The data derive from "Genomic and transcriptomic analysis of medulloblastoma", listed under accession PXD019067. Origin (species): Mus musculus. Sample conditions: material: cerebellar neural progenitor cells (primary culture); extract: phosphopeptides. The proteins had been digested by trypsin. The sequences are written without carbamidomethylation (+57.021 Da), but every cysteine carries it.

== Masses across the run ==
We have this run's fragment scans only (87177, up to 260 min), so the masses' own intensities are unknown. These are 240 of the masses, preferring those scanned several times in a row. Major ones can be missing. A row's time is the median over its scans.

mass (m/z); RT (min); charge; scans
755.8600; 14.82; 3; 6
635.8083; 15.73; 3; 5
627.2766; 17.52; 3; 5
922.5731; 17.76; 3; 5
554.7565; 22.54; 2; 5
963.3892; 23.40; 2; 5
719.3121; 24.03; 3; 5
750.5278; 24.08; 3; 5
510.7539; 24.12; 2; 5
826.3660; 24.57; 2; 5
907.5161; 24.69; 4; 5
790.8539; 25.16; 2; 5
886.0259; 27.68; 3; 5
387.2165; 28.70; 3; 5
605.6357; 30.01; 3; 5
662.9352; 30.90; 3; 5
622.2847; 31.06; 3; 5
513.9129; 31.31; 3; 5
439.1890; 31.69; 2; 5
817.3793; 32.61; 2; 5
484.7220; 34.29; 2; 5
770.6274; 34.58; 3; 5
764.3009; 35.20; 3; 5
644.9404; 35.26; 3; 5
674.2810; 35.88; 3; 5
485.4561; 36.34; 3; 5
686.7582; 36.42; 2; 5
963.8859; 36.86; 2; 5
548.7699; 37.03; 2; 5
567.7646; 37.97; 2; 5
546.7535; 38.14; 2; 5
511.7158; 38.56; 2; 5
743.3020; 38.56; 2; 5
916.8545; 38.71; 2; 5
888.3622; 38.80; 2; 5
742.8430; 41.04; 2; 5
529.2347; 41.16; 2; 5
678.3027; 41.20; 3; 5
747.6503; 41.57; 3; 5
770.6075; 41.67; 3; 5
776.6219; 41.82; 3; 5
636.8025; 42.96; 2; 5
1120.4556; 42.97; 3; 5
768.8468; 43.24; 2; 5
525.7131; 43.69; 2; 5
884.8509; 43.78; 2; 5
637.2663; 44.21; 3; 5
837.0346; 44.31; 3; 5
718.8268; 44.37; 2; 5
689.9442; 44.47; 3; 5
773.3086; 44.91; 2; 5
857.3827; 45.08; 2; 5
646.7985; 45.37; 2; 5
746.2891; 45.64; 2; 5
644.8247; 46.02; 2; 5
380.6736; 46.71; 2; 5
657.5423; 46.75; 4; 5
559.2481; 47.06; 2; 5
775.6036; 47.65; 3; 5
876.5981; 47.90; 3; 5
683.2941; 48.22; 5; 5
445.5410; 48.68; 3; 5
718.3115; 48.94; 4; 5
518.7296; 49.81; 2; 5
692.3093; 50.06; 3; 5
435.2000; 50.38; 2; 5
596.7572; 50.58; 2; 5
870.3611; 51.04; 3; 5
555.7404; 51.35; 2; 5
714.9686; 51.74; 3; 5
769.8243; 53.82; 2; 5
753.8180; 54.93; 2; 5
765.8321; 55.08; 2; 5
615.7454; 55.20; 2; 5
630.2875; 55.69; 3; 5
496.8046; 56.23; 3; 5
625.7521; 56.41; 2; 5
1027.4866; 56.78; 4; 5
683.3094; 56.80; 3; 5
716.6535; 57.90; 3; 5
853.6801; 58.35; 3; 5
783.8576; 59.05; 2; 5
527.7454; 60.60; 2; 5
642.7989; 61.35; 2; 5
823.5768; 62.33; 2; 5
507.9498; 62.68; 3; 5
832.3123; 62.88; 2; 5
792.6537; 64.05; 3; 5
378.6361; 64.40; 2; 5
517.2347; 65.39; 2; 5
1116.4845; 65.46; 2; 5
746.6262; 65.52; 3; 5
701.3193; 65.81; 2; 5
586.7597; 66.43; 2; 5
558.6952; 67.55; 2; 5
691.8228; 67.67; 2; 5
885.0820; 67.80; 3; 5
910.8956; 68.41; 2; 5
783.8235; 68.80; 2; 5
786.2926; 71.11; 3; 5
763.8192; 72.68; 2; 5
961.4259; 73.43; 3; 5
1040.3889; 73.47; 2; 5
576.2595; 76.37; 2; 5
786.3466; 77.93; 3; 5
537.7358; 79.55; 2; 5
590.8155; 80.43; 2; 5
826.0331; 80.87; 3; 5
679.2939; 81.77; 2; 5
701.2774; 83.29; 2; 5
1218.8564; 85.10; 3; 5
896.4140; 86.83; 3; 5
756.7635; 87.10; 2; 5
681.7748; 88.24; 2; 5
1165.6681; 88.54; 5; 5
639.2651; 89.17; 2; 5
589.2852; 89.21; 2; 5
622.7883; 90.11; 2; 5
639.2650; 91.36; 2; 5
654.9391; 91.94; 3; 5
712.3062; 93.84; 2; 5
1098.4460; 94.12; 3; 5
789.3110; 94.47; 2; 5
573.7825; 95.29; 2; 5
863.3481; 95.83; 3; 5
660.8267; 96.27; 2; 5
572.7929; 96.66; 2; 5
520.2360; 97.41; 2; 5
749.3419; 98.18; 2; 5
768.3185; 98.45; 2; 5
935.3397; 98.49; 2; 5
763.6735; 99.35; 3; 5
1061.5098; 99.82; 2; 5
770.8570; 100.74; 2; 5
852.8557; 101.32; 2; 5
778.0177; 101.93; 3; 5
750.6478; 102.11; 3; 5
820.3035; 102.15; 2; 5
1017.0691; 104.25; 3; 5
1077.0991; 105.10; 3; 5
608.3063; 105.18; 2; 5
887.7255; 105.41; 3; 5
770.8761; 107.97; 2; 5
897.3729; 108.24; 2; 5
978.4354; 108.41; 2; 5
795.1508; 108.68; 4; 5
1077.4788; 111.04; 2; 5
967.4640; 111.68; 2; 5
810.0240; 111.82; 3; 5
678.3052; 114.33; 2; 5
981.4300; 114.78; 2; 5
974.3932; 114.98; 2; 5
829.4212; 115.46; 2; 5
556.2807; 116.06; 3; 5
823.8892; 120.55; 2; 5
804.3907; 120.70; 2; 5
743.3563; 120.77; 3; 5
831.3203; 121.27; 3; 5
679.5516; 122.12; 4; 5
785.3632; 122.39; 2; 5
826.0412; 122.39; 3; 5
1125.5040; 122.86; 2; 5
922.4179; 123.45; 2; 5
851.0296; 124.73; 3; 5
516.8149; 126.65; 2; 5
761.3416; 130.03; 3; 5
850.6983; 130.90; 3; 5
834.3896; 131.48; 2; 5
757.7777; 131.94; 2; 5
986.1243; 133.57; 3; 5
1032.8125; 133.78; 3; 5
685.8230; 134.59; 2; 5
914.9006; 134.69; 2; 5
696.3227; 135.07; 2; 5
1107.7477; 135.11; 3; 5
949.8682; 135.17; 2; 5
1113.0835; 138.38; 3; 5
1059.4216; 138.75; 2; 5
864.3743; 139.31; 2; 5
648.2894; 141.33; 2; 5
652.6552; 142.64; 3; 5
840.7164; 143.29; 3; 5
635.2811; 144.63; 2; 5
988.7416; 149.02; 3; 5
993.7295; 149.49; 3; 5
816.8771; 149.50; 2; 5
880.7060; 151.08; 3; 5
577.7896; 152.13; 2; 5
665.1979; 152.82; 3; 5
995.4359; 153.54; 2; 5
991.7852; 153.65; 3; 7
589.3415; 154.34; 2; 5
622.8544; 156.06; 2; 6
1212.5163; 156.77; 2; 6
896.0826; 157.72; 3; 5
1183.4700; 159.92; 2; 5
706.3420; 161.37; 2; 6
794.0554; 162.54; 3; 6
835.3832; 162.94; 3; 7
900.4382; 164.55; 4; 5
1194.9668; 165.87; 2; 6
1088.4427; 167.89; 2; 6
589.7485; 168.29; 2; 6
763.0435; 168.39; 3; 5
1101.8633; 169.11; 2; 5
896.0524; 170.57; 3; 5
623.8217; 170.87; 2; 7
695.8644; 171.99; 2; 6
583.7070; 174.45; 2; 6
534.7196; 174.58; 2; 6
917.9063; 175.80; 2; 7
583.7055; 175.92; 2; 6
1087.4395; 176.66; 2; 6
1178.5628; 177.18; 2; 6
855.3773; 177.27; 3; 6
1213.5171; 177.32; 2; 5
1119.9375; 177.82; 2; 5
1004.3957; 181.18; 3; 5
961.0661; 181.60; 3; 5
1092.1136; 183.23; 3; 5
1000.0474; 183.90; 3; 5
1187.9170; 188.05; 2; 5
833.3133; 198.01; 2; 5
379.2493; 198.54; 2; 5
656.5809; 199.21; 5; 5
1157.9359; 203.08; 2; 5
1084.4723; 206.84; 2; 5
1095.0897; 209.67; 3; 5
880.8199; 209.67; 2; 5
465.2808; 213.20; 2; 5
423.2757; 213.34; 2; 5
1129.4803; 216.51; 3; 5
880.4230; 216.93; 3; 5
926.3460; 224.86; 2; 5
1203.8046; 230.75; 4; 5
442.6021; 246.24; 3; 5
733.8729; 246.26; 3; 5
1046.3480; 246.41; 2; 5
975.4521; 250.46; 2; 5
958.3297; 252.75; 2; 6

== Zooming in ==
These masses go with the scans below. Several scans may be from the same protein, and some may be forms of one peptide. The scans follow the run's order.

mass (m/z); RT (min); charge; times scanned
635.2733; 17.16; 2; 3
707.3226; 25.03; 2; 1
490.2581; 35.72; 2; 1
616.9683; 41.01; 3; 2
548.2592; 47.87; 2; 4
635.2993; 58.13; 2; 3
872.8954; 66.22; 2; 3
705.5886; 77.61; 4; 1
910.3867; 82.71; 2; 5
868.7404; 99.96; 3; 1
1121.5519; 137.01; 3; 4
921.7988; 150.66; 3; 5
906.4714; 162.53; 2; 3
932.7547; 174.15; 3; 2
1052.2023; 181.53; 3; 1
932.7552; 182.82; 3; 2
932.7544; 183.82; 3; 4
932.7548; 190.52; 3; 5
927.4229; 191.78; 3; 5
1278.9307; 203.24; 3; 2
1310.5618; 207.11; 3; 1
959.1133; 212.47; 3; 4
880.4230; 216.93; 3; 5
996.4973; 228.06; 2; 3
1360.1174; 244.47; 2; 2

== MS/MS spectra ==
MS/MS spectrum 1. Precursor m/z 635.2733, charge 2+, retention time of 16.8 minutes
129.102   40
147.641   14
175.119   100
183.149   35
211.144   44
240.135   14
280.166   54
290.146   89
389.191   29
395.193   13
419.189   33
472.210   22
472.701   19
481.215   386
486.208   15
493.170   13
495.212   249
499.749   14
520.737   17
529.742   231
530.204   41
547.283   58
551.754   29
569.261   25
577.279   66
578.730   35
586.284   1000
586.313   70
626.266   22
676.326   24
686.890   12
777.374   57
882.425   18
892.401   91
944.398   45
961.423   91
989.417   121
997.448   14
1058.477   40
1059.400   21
Assignments:
y1 +R: 175.12
y2 +D: 290.15
y3 +E: 419.19
y4 +K: 547.28
y5 +E: 676.33
y6 +T: 777.37
y6++: 389.19
y7 +D: 892.40
y8 +S[Phospho]: 1059.40
y8++: 530.20
y9++ +P: 578.73
b2 +LP: 211.14
b4 +S[Phospho]D: 493.17
y8-H3PO4: 961.42
y8-H3PO4++: 481.22
y9-H3PO4: 1058.48
y9-H3PO4++: 529.74
b3-H3PO4: 280.17
b4-H3PO4: 395.19
b8-H3PO4: 882.43
b9-H3PO4: 997.45
a2: 183.15
parent-H3PO4++: 586.28
parent-H2O++: 626.27
Rank 1: LPS[Phospho]DTEKEDR
Conf.: very strong, 99%
Protein: Reticulon-4 (Rtn4, Q99P72)

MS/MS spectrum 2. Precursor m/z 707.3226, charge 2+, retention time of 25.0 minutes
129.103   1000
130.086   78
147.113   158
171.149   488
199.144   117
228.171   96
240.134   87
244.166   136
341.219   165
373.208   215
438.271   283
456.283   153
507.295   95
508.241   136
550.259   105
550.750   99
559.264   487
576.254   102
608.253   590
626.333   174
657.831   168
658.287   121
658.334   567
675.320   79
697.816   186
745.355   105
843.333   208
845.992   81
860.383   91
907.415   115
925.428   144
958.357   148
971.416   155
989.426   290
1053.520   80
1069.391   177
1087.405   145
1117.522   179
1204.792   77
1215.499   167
Assignments:
y1 +K: 147.11
y3 +PE: 373.21
y7: 843.33
y8 +D: 958.36
y9 +E: 1087.41
y10 +K: 1215.50
y10++: 608.25
b2 +VV: 199.14
b4 +KE: 456.28
y1-H2O: 129.10
y1-NH3: 130.09
y7-H3PO4: 745.36
y8-H3PO4: 860.38
y9-H3PO4: 989.43
y9-H2O: 1069.39
y10-H3PO4: 1117.52
y10-H3PO4++: 559.26
y10-CH4SO++: 576.25
b4-H2O: 438.27
a2: 171.15
parent-H3PO4++: 658.33
parent-CH4SO++: 675.32
int VK: 228.17
Rank 1: VVKEDGVM[Oxidation]S[Phospho]PEK
Conf.: very strong, 99%
Protein: Reticulon-4 (Rtn4, Q99P72)

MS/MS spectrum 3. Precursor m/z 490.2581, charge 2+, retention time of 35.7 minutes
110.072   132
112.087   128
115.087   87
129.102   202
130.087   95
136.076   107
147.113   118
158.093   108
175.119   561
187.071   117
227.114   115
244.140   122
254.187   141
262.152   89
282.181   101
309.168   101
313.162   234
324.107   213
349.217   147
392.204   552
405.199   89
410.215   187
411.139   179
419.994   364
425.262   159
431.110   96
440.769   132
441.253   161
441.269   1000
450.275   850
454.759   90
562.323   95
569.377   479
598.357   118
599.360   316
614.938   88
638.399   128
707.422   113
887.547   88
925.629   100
Assignments: none made
Rank 1: none found

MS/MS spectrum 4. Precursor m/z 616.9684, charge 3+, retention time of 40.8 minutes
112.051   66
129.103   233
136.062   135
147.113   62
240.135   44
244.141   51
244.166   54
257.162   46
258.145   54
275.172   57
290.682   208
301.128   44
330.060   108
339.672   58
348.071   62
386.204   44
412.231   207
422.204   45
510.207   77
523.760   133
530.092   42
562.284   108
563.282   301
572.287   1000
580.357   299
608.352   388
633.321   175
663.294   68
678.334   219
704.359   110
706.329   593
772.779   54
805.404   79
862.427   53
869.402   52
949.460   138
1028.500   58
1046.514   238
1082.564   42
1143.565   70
Assignments:
y1 +K: 147.11
y2 +Q: 275.17
y5 +GTE: 562.28
y6 +A: 633.32
y7 +A: 704.36
y8 +T: 805.40
y9 +G: 862.43
y10 +S: 949.46
y11 +P: 1046.51
y11++: 523.76
y12 +P: 1143.57
y12++: 572.29
b2 +SR: 244.14
b4 +VS[Phospho]: 510.21
b6 +PV: 706.33
y1-H2O: 129.10
y2-H2O: 257.16
y2-NH3: 258.15
y3-H2O: 386.20
y11-H2O: 1028.50
y12-H2O++: 563.28
b4-H3PO4: 412.23
b6-H3PO4: 608.35
a6: 678.33
Rank 1: SRVS[Phospho]PVPPSGTAAGTEQK
Conf.: strong, 95%
Protein: Zinc finger protein 462 (Znf462, B1AWL2)

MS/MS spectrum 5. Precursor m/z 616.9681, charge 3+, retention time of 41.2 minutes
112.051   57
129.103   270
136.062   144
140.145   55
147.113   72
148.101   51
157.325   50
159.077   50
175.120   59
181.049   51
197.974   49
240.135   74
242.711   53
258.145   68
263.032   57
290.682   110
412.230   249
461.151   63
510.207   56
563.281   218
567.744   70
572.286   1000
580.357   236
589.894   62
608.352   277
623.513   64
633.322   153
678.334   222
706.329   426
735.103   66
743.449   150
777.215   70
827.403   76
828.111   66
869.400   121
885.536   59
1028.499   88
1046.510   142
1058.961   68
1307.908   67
Same precursor as scan 4 and at about the same time. Recurring here: scan 4's b4, b6, y1, y6, y11 and y12++.
Assignments:
y1 +K: 147.11
y6: 633.32
y11: 1046.51
y12++ +P: 572.29
b4: 510.21
b6 +PV: 706.33
y1-H2O: 129.10
y2-NH3: 258.15
y11-H2O: 1028.50
y12-H2O++: 563.28
b4-H3PO4: 412.23
b6-H3PO4: 608.35
a6: 678.33
int GT: 159.08
Rank 1: SRVS[Phospho]PVPPSGTAAGTEQK
Conf.: moderate, 70%
Other possibilities: S[Phospho]RVSPVPPSGTAAGTEQK (very weak, 20%)
These differ only in where the modification sits.
Protein: Zinc finger protein 462 (Znf462, B1AWL2)

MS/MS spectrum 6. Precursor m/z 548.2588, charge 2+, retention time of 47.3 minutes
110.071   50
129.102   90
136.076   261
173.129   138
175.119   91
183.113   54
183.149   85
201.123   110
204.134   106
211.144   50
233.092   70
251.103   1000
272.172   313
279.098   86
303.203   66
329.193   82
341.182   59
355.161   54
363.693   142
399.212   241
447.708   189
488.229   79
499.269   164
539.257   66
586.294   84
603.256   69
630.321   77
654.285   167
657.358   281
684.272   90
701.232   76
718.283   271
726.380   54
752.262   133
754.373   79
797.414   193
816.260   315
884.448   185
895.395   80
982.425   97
Assignments:
y2 +GK: 204.13
y3 +V: 303.20
y6 +PQE: 657.36
y8 +AS[Phospho]: 895.40
y9 +S: 982.43
b2 +LS: 201.12
y1-H2O: 129.10
y7-H3PO4: 726.38
y7-H3PO4++: 363.69
y8-H3PO4: 797.41
y8-H3PO4++: 399.21
y9-H3PO4: 884.45
b2-H2O: 183.11
b4-H3PO4: 341.18
a2: 173.13
parent-H3PO4++: 499.27
parent-H2O++: 539.26
int PQE: 355.16
Rank 1: LSAS[Phospho]PQEVGK
Conf.: very strong, 99%
Protein: Reticulon-4 (Rtn4, Q99P72)

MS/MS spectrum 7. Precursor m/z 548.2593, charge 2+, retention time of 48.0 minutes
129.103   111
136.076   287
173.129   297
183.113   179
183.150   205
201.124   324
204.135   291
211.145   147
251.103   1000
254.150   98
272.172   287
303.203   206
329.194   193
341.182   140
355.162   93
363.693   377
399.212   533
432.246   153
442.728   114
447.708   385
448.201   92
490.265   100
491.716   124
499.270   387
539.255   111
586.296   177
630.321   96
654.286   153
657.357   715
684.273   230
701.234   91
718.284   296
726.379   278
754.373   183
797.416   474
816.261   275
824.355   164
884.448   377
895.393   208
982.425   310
Same precursor as scan 6. The peaks in common include that scan's b2, y2, y3, y6, y8 and y9.
Assignments:
y2 +GK: 204.14
y3 +V: 303.20
y4 +E: 432.25
y6 +PQ: 657.36
y7 +S[Phospho]: 824.36
y8 +A: 895.39
y8++: 448.20
y9 +S: 982.43
y9++: 491.72
b2 +LS: 201.12
y1-H2O: 129.10
y7-H3PO4: 726.38
y7-H3PO4++: 363.69
y8-H3PO4: 797.42
y8-H3PO4++: 399.21
y9-H3PO4: 884.45
y9-H3PO4++: 442.73
b2-H2O: 183.11
b3-H2O: 254.15
b4-H3PO4: 341.18
a2: 173.13
parent-H3PO4++: 499.27
parent-H2O++: 539.26
int PQE: 355.16
Rank 1: LSAS[Phospho]PQEVGK
Conf.: very strong, 99%
Protein: Reticulon-4 (Rtn4, Q99P72)

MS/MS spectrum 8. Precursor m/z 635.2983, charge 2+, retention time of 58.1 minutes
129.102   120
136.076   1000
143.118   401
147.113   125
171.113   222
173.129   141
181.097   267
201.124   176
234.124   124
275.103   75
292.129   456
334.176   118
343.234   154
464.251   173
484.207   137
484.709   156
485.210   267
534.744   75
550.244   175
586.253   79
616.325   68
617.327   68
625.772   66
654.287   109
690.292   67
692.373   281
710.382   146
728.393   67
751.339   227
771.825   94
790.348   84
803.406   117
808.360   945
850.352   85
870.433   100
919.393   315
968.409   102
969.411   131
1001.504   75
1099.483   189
Assignments:
y1 +K: 147.11
y3 +PV: 343.23
y6 +GSS[Phospho]: 654.29
y7 +P: 751.34
y8 +G: 808.36
y10 +YQ: 1099.48
y10++: 550.24
b2 +AV: 171.11
b3 +Y: 334.18
y1-H2O: 129.10
y8-H3PO4: 710.38
y8-H2O: 790.35
y9-NH3: 919.39
y10-H3PO4: 1001.50
a2: 143.12
int YQ: 292.13
immonium Y: 136.08
Rank 1: AVYQGPGSS[Phospho]PVK
Conf.: moderate, 80%
Other possibilities: AVYQGPGS[Phospho]SPVK (very weak, 15%)
These differ only in where the modification sits.
Protein: Catechol O-methyltransferase (Comt, O88587)

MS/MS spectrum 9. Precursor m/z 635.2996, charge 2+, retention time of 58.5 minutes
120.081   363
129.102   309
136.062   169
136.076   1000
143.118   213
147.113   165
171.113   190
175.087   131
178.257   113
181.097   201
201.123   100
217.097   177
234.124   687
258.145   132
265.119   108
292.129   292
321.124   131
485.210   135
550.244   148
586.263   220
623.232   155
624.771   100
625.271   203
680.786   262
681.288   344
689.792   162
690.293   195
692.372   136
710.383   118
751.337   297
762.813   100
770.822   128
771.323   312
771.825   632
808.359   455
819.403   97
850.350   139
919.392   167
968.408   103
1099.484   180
Assignments:
y1 +K: 147.11
y7: 751.34
y8 +G: 808.36
y10 +YQ: 1099.48
y10++: 550.24
b2 +AV: 171.11
y1-H2O: 129.10
y8-H3PO4: 710.38
y9-NH3: 919.39
a2: 143.12
immonium Y: 136.08
Rank 1: AVYQGPGSS[Phospho]PVK
Conf.: moderate, 70%
Other possibilities: AVYQGPGS[Phospho]SPVK (very weak, 20%)
These differ only in where the modification sits.
Protein: Catechol O-methyltransferase (Comt, O88587)

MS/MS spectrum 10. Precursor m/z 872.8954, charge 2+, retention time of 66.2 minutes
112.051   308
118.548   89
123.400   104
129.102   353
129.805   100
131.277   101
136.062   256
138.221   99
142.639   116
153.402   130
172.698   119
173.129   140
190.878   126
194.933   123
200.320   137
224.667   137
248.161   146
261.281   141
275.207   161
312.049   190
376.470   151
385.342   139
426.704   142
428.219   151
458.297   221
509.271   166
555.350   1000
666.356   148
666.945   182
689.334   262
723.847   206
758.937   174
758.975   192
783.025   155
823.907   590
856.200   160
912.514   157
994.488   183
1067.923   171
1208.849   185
Assignments:
y2 +TK: 248.16
y4 +PL: 458.30
y5 +P: 555.35
y12++: 689.33
y1-H2O: 129.10
y13-H3PO4++: 723.85
a2: 173.13
parent-H3PO4++: 823.91
Rank 1: TVS[Phospho]PAKEETS[Phospho]PPLTK
Conf.: moderate, 75%
Other possibilities: TVS[Phospho]PAKEET[Phospho]SPPLTK (very weak, 10%); T[Phospho]VSPAKEETS[Phospho]PPLTK (very weak, 5%)
These differ only in where the modification sits.
Protein: Treslin (Ticrr, Q8BQ33)

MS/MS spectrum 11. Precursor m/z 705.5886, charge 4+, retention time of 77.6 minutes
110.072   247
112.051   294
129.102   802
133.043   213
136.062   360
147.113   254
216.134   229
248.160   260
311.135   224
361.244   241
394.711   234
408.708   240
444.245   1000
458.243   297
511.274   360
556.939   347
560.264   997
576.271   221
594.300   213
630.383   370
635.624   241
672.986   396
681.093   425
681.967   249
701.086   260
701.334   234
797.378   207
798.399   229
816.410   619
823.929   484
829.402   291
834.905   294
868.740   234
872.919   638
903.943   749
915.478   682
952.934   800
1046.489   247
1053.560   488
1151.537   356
Assignments:
y1 +K: 147.11
y2 +T: 248.16
y3 +L: 361.24
y6 +PAT: 630.38
y7 +S[Phospho]: 797.38
y10 +PQE: 1151.54
y10++: 576.27
y15++: 829.40
y16++ +S: 872.92
y17++ +C: 952.93
y17+++: 635.62
y23+++: 868.74
b2 +SK: 216.13
b7: 816.41
b7++: 408.71
b8 +V: 915.48
b8++: 458.24
b15++: 834.91
b15+++: 556.94
y1-H2O: 129.10
y10-H3PO4: 1053.56
y16-H3PO4++: 823.93
y17-H3PO4++: 903.94
b7-H2O: 798.40
b19-H3PO4++: 1046.49
parent-H3PO4++++: 681.09
parent-H2O++++: 701.09
parent-NH3++++: 701.33
immonium H: 110.07
immonium C(cam): 133.04
Rank 1: SKDKEDLVCSAALHNPQES[Phospho]PATLTK
Conf.: strong, 90%
Protein: Reticulon-4 (Rtn4, Q99P72)

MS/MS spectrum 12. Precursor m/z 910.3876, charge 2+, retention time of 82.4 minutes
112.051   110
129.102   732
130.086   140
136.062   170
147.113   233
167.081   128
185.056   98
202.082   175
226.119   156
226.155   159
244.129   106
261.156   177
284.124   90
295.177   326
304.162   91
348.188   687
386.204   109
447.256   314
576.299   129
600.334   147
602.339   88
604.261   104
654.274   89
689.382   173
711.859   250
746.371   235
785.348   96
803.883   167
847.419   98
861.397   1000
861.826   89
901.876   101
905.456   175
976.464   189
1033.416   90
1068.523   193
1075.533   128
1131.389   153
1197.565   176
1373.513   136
Assignments:
y1 +K: 147.11
y2 +N: 261.16
y3 +S: 348.19
y4 +V: 447.26
y5 +E: 576.30
y6 +L: 689.38
y8 +TD: 905.46
y9 +Y: 1068.52
y10 +E: 1197.57
y12++ +PK: 711.86
b9: 1131.39
b11 +LE: 1373.51
y1-H2O: 129.10
y1-NH3: 130.09
y2-NH3: 244.13
y13-H3PO4++: 746.37
y14-H3PO4++: 803.88
b6-H3PO4: 654.27
b9-H3PO4: 1033.42
parent-H3PO4++: 861.40
parent-NH3++: 901.88
int SN: 202.08
int PK: 226.16
Rank 1: DDS[Phospho]PKEYTDLEVSNK
Conf.: very strong, 99%
Protein: Reticulon-4 (Rtn4, Q99P72)

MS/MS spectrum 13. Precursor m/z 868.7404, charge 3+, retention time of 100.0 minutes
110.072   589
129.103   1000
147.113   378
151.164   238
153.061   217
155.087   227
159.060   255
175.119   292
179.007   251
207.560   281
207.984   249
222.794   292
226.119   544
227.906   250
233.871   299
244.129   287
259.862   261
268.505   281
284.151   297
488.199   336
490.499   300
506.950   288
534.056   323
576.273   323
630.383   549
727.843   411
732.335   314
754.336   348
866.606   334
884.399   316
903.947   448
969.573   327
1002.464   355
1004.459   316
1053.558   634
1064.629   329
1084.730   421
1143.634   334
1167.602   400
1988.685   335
Against scan 11, this peptide measures about 215.13 Da lighter. Shared peaks include that scan's y1, y6 and y10++.
Assignments:
y1 +K: 147.11
y6: 630.38
y10++: 576.27
y18++: 1002.46
b2 +DK: 244.13
b4 +ED: 488.20
y1-H2O: 129.10
y10-H3PO4: 1053.56
y11-H3PO4: 1167.60
y17-H3PO4++: 903.95
b2-H2O: 226.12
immonium H: 110.07
Rank 1: DKEDLVCSAALHNPQES[Phospho]PATLTK
Conf.: strong, 90%
Protein: Reticulon-4 (Rtn4, Q99P72)

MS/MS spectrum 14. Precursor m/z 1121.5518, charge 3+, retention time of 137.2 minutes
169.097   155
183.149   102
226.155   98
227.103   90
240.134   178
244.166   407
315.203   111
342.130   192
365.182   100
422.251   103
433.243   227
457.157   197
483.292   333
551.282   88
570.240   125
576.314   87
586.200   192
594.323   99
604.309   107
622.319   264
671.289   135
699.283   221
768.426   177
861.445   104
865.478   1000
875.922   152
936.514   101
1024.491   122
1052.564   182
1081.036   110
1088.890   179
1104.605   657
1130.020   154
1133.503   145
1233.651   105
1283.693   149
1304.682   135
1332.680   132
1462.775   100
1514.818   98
Assignments:
y2 +PK: 244.17
y3 +A: 315.20
y5 +PA: 483.29
y8 +PST: 768.43
y9 +P: 865.48
y9++: 433.24
y10 +A: 936.51
y12 +PA: 1104.61
y13 +E: 1233.65
y14 +A: 1304.68
y16 +PL: 1514.82
y28++: 1332.68
b5: 570.24
b6 +E: 699.28
b22++: 1130.02
y2-H2O: 226.16
y28-H3PO4++: 1283.69
b18-H3PO4++: 875.92
b22-H3PO4++: 1081.04
a2: 183.15
a6: 671.29
parent-H3PO4+++: 1088.89
int PA: 169.10
int PE: 227.10
int APA: 240.13
int PED: 342.13
int PPAR: 422.25
int PEDD: 457.16
int PPSTPA: 551.28
int PEDDE: 586.20
Rank 1: LPEDDEPPARPPAPAGAS[Phospho]PLAEPAAPPSTPAAPK
Conf.: strong, 90%
Protein: Reticulon-4 (Rtn4, Q99P72)

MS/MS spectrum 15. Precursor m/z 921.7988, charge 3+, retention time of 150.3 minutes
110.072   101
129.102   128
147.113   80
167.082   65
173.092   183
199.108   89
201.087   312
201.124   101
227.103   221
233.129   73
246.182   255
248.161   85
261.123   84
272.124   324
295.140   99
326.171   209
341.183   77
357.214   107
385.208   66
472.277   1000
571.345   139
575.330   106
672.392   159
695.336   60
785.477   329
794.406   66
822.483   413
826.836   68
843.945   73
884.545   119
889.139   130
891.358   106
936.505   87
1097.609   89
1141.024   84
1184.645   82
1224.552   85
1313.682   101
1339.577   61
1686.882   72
Assignments:
y1 +K: 147.11
y2 +T: 248.16
y7: 822.48
y9 +FQ: 1097.61
y10 +S: 1184.65
y11 +E: 1313.68
y14 +PYL: 1686.88
y14++: 843.95
y16++ +GK: 936.51
b2 +LS: 201.12
y1-H2O: 129.10
b4-H3PO4: 341.18
b7-H3PO4: 695.34
b8-H3PO4: 794.41
parent-H3PO4+++: 889.14
int PNLHI: 575.33
immonium H: 110.07
Rank 1: LSAS[Phospho]PQEVGKPYLESFQPNLHITK
Conf.: strong, 90%
Protein: Reticulon-4 (Rtn4, Q99P72)

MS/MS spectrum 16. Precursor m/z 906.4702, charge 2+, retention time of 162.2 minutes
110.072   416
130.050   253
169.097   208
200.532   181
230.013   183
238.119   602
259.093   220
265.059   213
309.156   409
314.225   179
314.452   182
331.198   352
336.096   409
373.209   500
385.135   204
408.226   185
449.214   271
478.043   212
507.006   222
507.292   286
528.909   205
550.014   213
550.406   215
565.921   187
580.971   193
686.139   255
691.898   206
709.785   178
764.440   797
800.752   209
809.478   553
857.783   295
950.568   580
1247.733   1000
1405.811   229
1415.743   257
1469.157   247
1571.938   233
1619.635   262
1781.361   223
Assignments:
y3 +PSK: 331.20
y10: 950.57
y13 +PSL: 1247.73
y15 +SA: 1405.81
b2 +S[Phospho]P: 265.06
b3 +A: 336.10
b3-H3PO4: 238.12
b4-H3PO4: 309.16
int PPAAA: 408.23
int PPAAAV: 507.29
Rank 1: S[Phospho]PAASAPSLPPAAAVLPSK
Conf.: strong, 90%
Protein: Reticulon-4 (Rtn4, Q99P72)

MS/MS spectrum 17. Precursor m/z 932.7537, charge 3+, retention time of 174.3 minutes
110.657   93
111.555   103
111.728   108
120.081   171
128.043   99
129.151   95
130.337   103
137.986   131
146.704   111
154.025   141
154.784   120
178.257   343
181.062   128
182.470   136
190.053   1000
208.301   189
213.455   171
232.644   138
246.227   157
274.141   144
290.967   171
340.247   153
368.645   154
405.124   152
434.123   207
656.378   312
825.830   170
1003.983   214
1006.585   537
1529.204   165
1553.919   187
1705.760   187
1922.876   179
Assignments:
y6: 656.38
y9 +PPR: 1006.59
y19++: 1003.98
b1 +[Acetyl]-M[Oxidation]: 190.05
b3 +ED: 434.12
int VSS: 274.14
immonium F: 120.08
Rank 1: [Acetyl]-M[Oxidation]EDIDQSSLVSSSADS[Phospho]PPRPPPAFK
Conf.: very weak, 35%
Other possibilities: [Acetyl]-M[Oxidation]EDIDQSSLVSSS[Phospho]ADSPPRPPPAFK (very weak, 5%); [Acetyl]-M[Oxidation]EDIDQSSLVSS[Phospho]SADSPPRPPPAFK (very weak, 5%); [Acetyl]-M[Oxidation]EDIDQSSLVS[Phospho]SSADSPPRPPPAFK (very weak, 5%)
These differ only in where the modification sits.
Protein: Reticulon-4 (Rtn4, Q99P72), if the peptide is right

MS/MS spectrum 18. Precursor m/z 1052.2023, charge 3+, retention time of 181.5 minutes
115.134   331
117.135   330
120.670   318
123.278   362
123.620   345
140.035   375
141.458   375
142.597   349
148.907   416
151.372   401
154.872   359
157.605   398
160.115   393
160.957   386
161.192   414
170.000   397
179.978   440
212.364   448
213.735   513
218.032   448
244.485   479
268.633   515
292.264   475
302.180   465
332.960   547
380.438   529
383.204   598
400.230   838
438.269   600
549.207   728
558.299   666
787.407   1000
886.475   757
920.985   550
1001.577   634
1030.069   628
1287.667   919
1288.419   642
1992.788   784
Assignments:
y3 +PQR: 400.23
y5 +GT: 558.30
y7 +QT: 787.41
y8 +V: 886.48
y13: 1287.67
b5: 549.21
y3-NH3: 383.20
b10-H3PO4: 1001.58
int PQLV: 438.27
Rank 1: S[Phospho]PGVQPQLVLGGSAQPASLGTATAVQTGTPQR
Conf.: weak, 60%
Protein: TATA-box binding protein associated factor 4 (Taf4, E9QAP7), if the peptide is right

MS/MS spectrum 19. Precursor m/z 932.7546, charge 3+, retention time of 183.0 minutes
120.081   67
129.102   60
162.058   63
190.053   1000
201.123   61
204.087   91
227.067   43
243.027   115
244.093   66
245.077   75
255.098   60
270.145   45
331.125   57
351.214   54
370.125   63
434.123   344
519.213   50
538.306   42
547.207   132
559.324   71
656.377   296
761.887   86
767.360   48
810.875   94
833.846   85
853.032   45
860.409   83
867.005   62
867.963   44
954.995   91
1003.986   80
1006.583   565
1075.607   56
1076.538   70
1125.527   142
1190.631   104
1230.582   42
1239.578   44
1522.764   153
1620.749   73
Assignments:
y5: 559.32
y6 +P: 656.38
y9 +PPR: 1006.58
y14++: 767.36
y15 +S: 1620.75
y15++: 810.88
y16++ +V: 860.41
y19++ +SSL: 1003.99
y21++ +DQ: 1125.53
y23++ +DI: 1239.58
b1 +[Acetyl]-M[Oxidation]: 190.05
b3 +ED: 434.12
b4 +I: 547.21
y1-H2O: 129.10
y10-H3PO4: 1075.61
y10-H3PO4++: 538.31
y11-H3PO4: 1190.63
y15-H3PO4: 1522.76
y15-H3PO4++: 761.89
y17-H3PO4++: 867.96
y19-H3PO4++: 955.00
y21-H3PO4++: 1076.54
y23-H2O++: 1230.58
b2-CH4SO: 255.10
b3-CH4SO: 370.13
a1: 162.06
a4: 519.21
int SL: 201.12
int ED-H2O: 227.07
int DQ: 244.09
int ED: 245.08
int DQS: 331.13
int PPR: 351.21
immonium F: 120.08
Rank 1: [Acetyl]-M[Oxidation]EDIDQSSLVSSSADS[Phospho]PPRPPPAFK
Conf.: very strong, 99%
Protein: Reticulon-4 (Rtn4, Q99P72)

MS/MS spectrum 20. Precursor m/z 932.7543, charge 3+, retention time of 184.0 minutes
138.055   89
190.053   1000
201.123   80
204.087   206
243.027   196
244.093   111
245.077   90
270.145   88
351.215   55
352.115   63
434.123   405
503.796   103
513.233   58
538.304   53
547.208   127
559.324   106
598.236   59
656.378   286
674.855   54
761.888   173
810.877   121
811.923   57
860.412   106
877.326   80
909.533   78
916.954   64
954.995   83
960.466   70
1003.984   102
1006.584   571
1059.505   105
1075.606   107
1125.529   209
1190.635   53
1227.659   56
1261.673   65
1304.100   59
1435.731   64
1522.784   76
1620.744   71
Same precursor as scan 19. Recurring here: scan 19's y5, y6, y9, y15, y15++, y16++, y19++ and y21++.
Assignments:
y5: 559.32
y6 +P: 656.38
y8 +PR: 909.53
y9 +P: 1006.58
y9++: 503.80
y15: 1620.74
y15++: 810.88
y16++ +V: 860.41
y17++ +L: 916.95
y18++ +S: 960.47
y19++ +S: 1003.98
y21++ +DQ: 1125.53
y24++ +EDI: 1304.10
b1 +[Acetyl]-M[Oxidation]: 190.05
b3 +ED: 434.12
b4 +I: 547.21
b7 +DQS: 877.33
y10-H3PO4: 1075.61
y10-H3PO4++: 538.30
y11-H3PO4: 1190.64
y12-H3PO4: 1261.67
y13-H3PO4++: 674.86
y14-H3PO4: 1435.73
y15-H3PO4++: 761.89
y19-H3PO4++: 955.00
y20-NH3++: 1059.51
b5-CH4SO: 598.24
int SL: 201.12
int DQ: 244.09
int ED: 245.08
int PPR: 351.22
Rank 1: [Acetyl]-M[Oxidation]EDIDQSSLVSSSADS[Phospho]PPRPPPAFK
Conf.: very strong, 99%
Protein: Reticulon-4 (Rtn4, Q99P72)

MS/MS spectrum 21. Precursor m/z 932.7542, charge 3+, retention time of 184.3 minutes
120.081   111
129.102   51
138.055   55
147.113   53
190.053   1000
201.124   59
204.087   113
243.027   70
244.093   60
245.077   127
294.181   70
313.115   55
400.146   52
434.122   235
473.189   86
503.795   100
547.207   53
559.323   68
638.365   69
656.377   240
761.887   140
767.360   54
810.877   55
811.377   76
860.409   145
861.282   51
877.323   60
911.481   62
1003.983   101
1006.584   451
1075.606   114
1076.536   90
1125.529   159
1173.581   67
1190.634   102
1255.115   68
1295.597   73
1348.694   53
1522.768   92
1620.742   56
Same precursor as scan 20 and at about the same time. The peaks in common include that scan's y6, y9, y9++, y15, y15++, y16++, y19++ and y21++.
Assignments:
y1 +K: 147.11
y2 +F: 294.18
y5 +PPA: 559.32
y6 +P: 656.38
y9 +PPR: 1006.58
y9++: 503.80
y10 +S[Phospho]: 1173.58
y14++: 767.36
y15 +S: 1620.74
y15++: 810.88
y16++ +V: 860.41
y19++ +SSL: 1003.98
y21++ +DQ: 1125.53
b1 +[Acetyl]-M[Oxidation]: 190.05
b3 +ED: 434.12
b4 +I: 547.21
b7 +DQS: 877.32
y1-H2O: 129.10
y10-H3PO4: 1075.61
y11-H3PO4: 1190.63
y13-H3PO4: 1348.69
y15-H3PO4: 1522.77
y15-H3PO4++: 761.89
y18-H3PO4++: 911.48
y21-H3PO4++: 1076.54
y24-H3PO4++: 1255.12
y24-NH3++: 1295.60
int SL: 201.12
int DQ: 244.09
int ED: 245.08
int EDID: 473.19
immonium F: 120.08
y15++ M+1: 811.38
Rank 1: [Acetyl]-M[Oxidation]EDIDQSSLVSSSADS[Phospho]PPRPPPAFK
Conf.: very strong, 99%
Protein: Reticulon-4 (Rtn4, Q99P72)

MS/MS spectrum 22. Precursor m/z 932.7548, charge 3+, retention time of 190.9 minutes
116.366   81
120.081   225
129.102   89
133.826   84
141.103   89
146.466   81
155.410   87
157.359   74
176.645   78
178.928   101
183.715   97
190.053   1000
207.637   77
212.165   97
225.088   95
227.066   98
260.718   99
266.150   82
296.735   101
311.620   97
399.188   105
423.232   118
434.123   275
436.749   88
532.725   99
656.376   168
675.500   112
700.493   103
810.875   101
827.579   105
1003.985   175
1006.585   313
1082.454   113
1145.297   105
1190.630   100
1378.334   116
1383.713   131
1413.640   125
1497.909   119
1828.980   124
The same precursor as scan 19, but 8 min later. The peaks in common include scan 19's b1, b3, y6, y9, y15++ and y19++.
Assignments:
y6: 656.38
y9 +PPR: 1006.59
y15++: 810.88
y19++: 1003.99
b1 +[Acetyl]-M[Oxidation]: 190.05
b3 +ED: 434.12
y1-H2O: 129.10
y11-H3PO4: 1190.63
int PPA: 266.15
immonium F: 120.08
Rank 1: [Acetyl]-M[Oxidation]EDIDQSSLVSSSADS[Phospho]PPRPPPAFK
Conf.: moderate, 80%
Protein: Reticulon-4 (Rtn4, Q99P72), if the peptide is right

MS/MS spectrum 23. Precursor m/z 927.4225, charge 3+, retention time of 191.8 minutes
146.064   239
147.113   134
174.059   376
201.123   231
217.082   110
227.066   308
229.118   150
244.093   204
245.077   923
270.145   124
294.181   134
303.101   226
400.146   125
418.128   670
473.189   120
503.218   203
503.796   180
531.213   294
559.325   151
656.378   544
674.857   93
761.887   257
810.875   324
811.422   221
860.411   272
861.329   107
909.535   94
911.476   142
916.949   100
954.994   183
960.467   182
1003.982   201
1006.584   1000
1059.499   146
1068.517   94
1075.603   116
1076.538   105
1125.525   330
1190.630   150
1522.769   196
Against scan 21, the neutral mass is about 16.00 Da lighter. Recurring here: scan 21's y5, y6, y9, y9++, y15++, y16++, y19++ and y21++. Moved by the same mass: scan 21's b1 to 174.06, b3 to 418.13, b4 to 531.21, b7 to 861.33.
Assignments:
y1 +K: 147.11
y2 +F: 294.18
y5 +PPA: 559.33
y6 +P: 656.38
y8 +PR: 909.54
y9 +P: 1006.58
y9++: 503.80
y15++: 810.88
y16++ +V: 860.41
y17++ +L: 916.95
y18++ +S: 960.47
y19++ +S: 1003.98
y21++ +DQ: 1125.53
b1 +[Acetyl]-M: 174.06
b2 +E: 303.10
b3 +D: 418.13
b4 +I: 531.21
b7 +DQS: 861.33
y10-H3PO4: 1075.60
y11-H3PO4: 1190.63
y13-H3PO4++: 674.86
y15-H3PO4: 1522.77
y15-H3PO4++: 761.89
y16-H3PO4++: 811.42
y18-H3PO4++: 911.48
y19-H3PO4++: 954.99
y20-NH3++: 1059.50
y21-H3PO4++: 1076.54
a1: 146.06
a4: 503.22
int SL: 201.12
int ED-CO: 217.08
int ED-H2O: 227.07
int DI: 229.12
int DQ: 244.09
int ED: 245.08
int EDID: 473.19
Rank 1: [Acetyl]-MEDIDQSSLVSSSADS[Phospho]PPRPPPAFK
Conf.: strong, 95%
Protein: Reticulon-4 (Rtn4, Q99P72)

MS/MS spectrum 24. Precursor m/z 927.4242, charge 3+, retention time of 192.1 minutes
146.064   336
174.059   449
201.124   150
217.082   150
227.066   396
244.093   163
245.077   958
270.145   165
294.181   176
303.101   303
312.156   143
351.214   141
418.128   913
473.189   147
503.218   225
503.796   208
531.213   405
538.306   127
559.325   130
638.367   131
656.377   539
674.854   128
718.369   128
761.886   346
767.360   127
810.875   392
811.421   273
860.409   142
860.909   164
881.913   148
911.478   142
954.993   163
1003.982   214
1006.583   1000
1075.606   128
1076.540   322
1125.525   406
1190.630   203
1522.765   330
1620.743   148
The same precursor as scan 23 and at about the same time. The peaks in common include that scan's y5, y6, y9, y9++, y15++, y16++, y19++ and y21++.
Assignments:
y2 +FK: 294.18
y5 +PPA: 559.33
y6 +P: 656.38
y9 +PPR: 1006.58
y9++: 503.80
y14++: 767.36
y15 +S: 1620.74
y15++: 810.88
y16++ +V: 860.41
y19++ +SSL: 1003.98
y21++ +DQ: 1125.53
b1 +[Acetyl]-M: 174.06
b2 +E: 303.10
b3 +D: 418.13
b4 +I: 531.21
y10-H3PO4: 1075.61
y10-H3PO4++: 538.31
y11-H3PO4: 1190.63
y13-H3PO4++: 674.85
y14-H3PO4++: 718.37
y15-H3PO4: 1522.77
y15-H3PO4++: 761.89
y16-H3PO4++: 811.42
y18-H3PO4++: 911.48
y19-H3PO4++: 954.99
y21-H3PO4++: 1076.54
a1: 146.06
a4: 503.22
int SL: 201.12
int ED-CO: 217.08
int ED-H2O: 227.07
int DQ: 244.09
int ED: 245.08
int PPR: 351.21
int EDID: 473.19
y16++ M+1: 860.91
Rank 1: [Acetyl]-MEDIDQSSLVSSSADS[Phospho]PPRPPPAFK
Conf.: very strong, 99%
Protein: Reticulon-4 (Rtn4, Q99P72)

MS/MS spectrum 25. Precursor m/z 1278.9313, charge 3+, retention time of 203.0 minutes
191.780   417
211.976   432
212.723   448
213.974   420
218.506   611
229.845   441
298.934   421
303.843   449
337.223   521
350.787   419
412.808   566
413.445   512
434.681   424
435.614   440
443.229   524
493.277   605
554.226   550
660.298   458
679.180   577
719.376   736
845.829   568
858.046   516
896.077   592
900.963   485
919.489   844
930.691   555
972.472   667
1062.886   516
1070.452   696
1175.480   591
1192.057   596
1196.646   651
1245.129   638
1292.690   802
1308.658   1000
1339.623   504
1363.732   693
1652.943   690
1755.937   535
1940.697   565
Assignments:
y6: 719.38
y8 +SI: 919.49
y11 +PYI: 1292.69
y12 +A: 1363.73
Rank 1: T[Phospho]SDSKEEIKEPESFNAAAQEAEAPYISIACDLIK
Conf.: weak, 40%
Other possibilities: TSDS[Phospho]KEEIKEPESFNAAAQEAEAPYISIACDLIK (very weak, 10%); TS[Phospho]DSKEEIKEPESFNAAAQEAEAPYISIACDLIK (very weak, 10%)
These differ only in where the modification sits.
Protein: Reticulon-4 (Rtn4, Q99P72), if the peptide is right

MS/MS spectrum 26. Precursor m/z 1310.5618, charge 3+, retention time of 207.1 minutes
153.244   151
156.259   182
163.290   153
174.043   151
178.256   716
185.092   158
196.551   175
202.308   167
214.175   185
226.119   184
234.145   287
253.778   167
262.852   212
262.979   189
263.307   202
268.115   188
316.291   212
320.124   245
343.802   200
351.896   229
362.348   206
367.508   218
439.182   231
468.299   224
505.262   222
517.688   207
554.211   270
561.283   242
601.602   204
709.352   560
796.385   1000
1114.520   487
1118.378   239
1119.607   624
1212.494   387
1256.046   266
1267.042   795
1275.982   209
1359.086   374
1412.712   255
Assignments: none made
Rank 1: no confident match

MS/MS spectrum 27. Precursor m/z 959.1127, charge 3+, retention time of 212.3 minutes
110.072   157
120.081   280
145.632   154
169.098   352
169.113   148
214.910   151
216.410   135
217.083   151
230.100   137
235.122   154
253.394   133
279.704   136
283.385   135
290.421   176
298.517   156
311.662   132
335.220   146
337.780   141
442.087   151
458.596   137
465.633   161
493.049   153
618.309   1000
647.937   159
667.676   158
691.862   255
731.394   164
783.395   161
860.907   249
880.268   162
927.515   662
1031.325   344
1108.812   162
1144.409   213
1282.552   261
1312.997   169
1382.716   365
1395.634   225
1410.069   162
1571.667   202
Assignments:
y6: 618.31
y7 +I: 731.39
y9 +PV: 927.52
y14: 1382.72
y14++: 691.86
b9-H2O: 1031.33
b10-H2O: 1144.41
b12-H3PO4: 1282.55
b13-H3PO4: 1395.63
int PA: 169.10
int SE: 217.08
immonium F: 120.08
Rank 1: RGS[Phospho]GS[Phospho]VDETLFALPAASEPVIPSSAEK
Conf.: weak, 50%
Protein: Reticulon-4 (Rtn4, Q99P72), if the peptide is right

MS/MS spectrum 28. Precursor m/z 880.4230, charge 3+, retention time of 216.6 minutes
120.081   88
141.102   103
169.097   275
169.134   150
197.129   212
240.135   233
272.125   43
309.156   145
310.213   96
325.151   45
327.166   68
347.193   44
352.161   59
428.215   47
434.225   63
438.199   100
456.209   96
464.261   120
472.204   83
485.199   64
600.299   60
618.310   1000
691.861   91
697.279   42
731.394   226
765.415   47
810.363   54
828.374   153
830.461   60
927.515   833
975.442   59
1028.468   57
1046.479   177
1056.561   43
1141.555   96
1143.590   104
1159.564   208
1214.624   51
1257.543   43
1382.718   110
Assignments:
y3 +AEK: 347.19
y4 +S: 434.23
y6 +PS: 618.31
y7 +I: 731.39
y8 +V: 830.46
y9 +P: 927.52
y9++: 464.26
y10 +E: 1056.56
y11 +S: 1143.59
y12 +A: 1214.62
y14 +PA: 1382.72
y14++: 691.86
b12: 1257.54
y6-H2O: 600.30
b6-H3PO4: 485.20
b9-H3PO4: 828.37
b10-H3PO4: 975.44
b11-H3PO4: 1046.48
b12-H3PO4: 1159.56
int PA-CO: 141.10
int PA: 169.10
int PV-CO: 169.13
int PV: 197.13
int PAA: 240.14
int PSS: 272.13
int PVI: 310.21
int PAAS: 327.17
int PAASE: 456.21
int PSSAE: 472.20
immonium F: 120.08
Rank 1: GSGS[Phospho]VDETLFALPAASEPVIPSSAEK
Conf.: weak, 50%
Other possibilities: GS[Phospho]GSVDETLFALPAASEPVIPSSAEK (weak, 40%); GSGSVDET[Phospho]LFALPAASEPVIPSSAEK (very weak, 10%)
These differ only in where the modification sits.
Protein: Reticulon-4 (Rtn4, Q99P72)

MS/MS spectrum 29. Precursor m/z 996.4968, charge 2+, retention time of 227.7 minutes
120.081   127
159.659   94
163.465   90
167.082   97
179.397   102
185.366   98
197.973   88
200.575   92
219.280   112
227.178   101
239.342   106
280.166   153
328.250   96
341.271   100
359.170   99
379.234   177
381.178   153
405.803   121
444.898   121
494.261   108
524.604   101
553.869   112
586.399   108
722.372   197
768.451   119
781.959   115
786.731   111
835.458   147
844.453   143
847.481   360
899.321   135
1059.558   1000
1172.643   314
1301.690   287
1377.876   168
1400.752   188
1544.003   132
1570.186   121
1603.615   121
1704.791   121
Assignments:
y8: 847.48
y10 +PD: 1059.56
y11 +I: 1172.64
y12 +E: 1301.69
y13 +V: 1400.75
b4-H3PO4: 381.18
b5-H3PO4: 494.26
b7-H3PO4: 722.37
b8-H3PO4: 835.46
immonium F: 120.08
Rank 1: DVS[Phospho]PIVEIPDAAFIQAAR
Conf.: strong, 90%
Protein: Intron Large complex component GCFC2 (Gcfc2, Q8BKT3)

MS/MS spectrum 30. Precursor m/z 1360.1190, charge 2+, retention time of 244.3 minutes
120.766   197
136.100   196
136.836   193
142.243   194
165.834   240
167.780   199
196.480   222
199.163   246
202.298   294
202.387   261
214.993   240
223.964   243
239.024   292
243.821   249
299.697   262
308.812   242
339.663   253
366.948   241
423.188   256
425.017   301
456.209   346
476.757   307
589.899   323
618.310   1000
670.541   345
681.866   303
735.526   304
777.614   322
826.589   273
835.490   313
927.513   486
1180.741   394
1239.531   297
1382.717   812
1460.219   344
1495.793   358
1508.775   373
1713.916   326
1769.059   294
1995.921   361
Assignments:
y6: 618.31
y9 +PVI: 927.51
y14: 1382.72
y15 +L: 1495.79
y17 +FA: 1713.92
b12-H3PO4: 1239.53
int PAASE: 456.21
Rank 1: GS[Phospho]GS[Phospho]VDETLFALPAASEPVIPSSAEK
Conf.: very weak, 25%
Other possibilities: GSGS[Phospho]VDET[Phospho]LFALPAASEPVIPSSAEK (very weak, 20%); GS[Phospho]GSVDET[Phospho]LFALPAASEPVIPSSAEK (very weak, 15%)
These differ only in where the modification sits.
Protein: Reticulon-4 (Rtn4, Q99P72), if the peptide is right

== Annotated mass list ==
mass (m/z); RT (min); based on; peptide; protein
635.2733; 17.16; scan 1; LPS[Phospho]DTEKEDR; Rtn4
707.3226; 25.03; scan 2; VVKEDGVM[Oxidation]S[Phospho]PEK; Rtn4
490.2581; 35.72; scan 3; unassigned; -
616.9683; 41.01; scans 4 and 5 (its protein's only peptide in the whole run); SRVS[Phospho]PVPPSGTAAGTEQK; Znf462 (rests on one peptide)
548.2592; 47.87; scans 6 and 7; LSAS[Phospho]PQEVGK; Rtn4
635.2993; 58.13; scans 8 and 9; AVYQGPGSS[Phospho]PVK (site uncertain); Comt
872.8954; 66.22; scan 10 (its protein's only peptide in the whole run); TVS[Phospho]PAKEETS[Phospho]PPLTK (site uncertain); Ticrr (rests on one peptide)
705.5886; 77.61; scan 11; SKDKEDLVCSAALHNPQES[Phospho]PATLTK; Rtn4
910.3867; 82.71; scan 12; DDS[Phospho]PKEYTDLEVSNK; Rtn4
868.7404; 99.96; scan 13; DKEDLVCSAALHNPQES[Phospho]PATLTK; Rtn4
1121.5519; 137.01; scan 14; LPEDDEPPARPPAPAGAS[Phospho]PLAEPAAPPSTPAAPK; Rtn4
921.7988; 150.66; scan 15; LSAS[Phospho]PQEVGKPYLESFQPNLHITK; Rtn4
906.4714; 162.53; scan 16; S[Phospho]PAASAPSLPPAAAVLPSK; Rtn4
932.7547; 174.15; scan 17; [Acetyl]-M[Oxidation]EDIDQSSLVSSSADS[Phospho]PPRPPPAFK (only a guess); Rtn4, if the peptide is right
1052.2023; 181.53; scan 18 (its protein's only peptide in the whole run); S[Phospho]PGVQPQLVLGGSAQPASLGTATAVQTGTPQR (uncertain); Taf4, if the peptide is right (rests on one peptide)
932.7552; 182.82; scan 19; [Acetyl]-M[Oxidation]EDIDQSSLVSSSADS[Phospho]PPRPPPAFK; Rtn4
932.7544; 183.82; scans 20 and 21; [Acetyl]-M[Oxidation]EDIDQSSLVSSSADS[Phospho]PPRPPPAFK; Rtn4
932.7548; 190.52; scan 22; [Acetyl]-M[Oxidation]EDIDQSSLVSSSADS[Phospho]PPRPPPAFK (uncertain); Rtn4, if the peptide is right
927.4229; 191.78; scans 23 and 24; [Acetyl]-MEDIDQSSLVSSSADS[Phospho]PPRPPPAFK; Rtn4
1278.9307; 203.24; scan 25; T[Phospho]SDSKEEIKEPESFNAAAQEAEAPYISIACDLIK (only a guess); Rtn4, if the peptide is right
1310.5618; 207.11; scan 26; unassigned; -
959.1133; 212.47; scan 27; RGS[Phospho]GS[Phospho]VDETLFALPAASEPVIPSSAEK (uncertain); Rtn4, if the peptide is right
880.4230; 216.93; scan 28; GSGS[Phospho]VDETLFALPAASEPVIPSSAEK (site uncertain); Rtn4
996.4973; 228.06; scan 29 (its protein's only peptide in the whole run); DVS[Phospho]PIVEIPDAAFIQAAR; Gcfc2 (rests on one peptide)
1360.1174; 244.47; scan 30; GS[Phospho]GS[Phospho]VDETLFALPAASEPVIPSSAEK (only a guess); Rtn4, if the peptide is right

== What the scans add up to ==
- Scans 1, 2, 6, 7, 11, 12, 13, 14, 15, 16, 19, 20, 21, 23, 24 and 28: 11 peptides of Reticulon-4 (Rtn4, Q99P72). These scans cover residues 1-25, 109-161, 164-189, 311-347, 765-788, 855-869 and 951-960 of its 1162 residues. Scans 17, 22, 25, 27 and 30 may belong here too.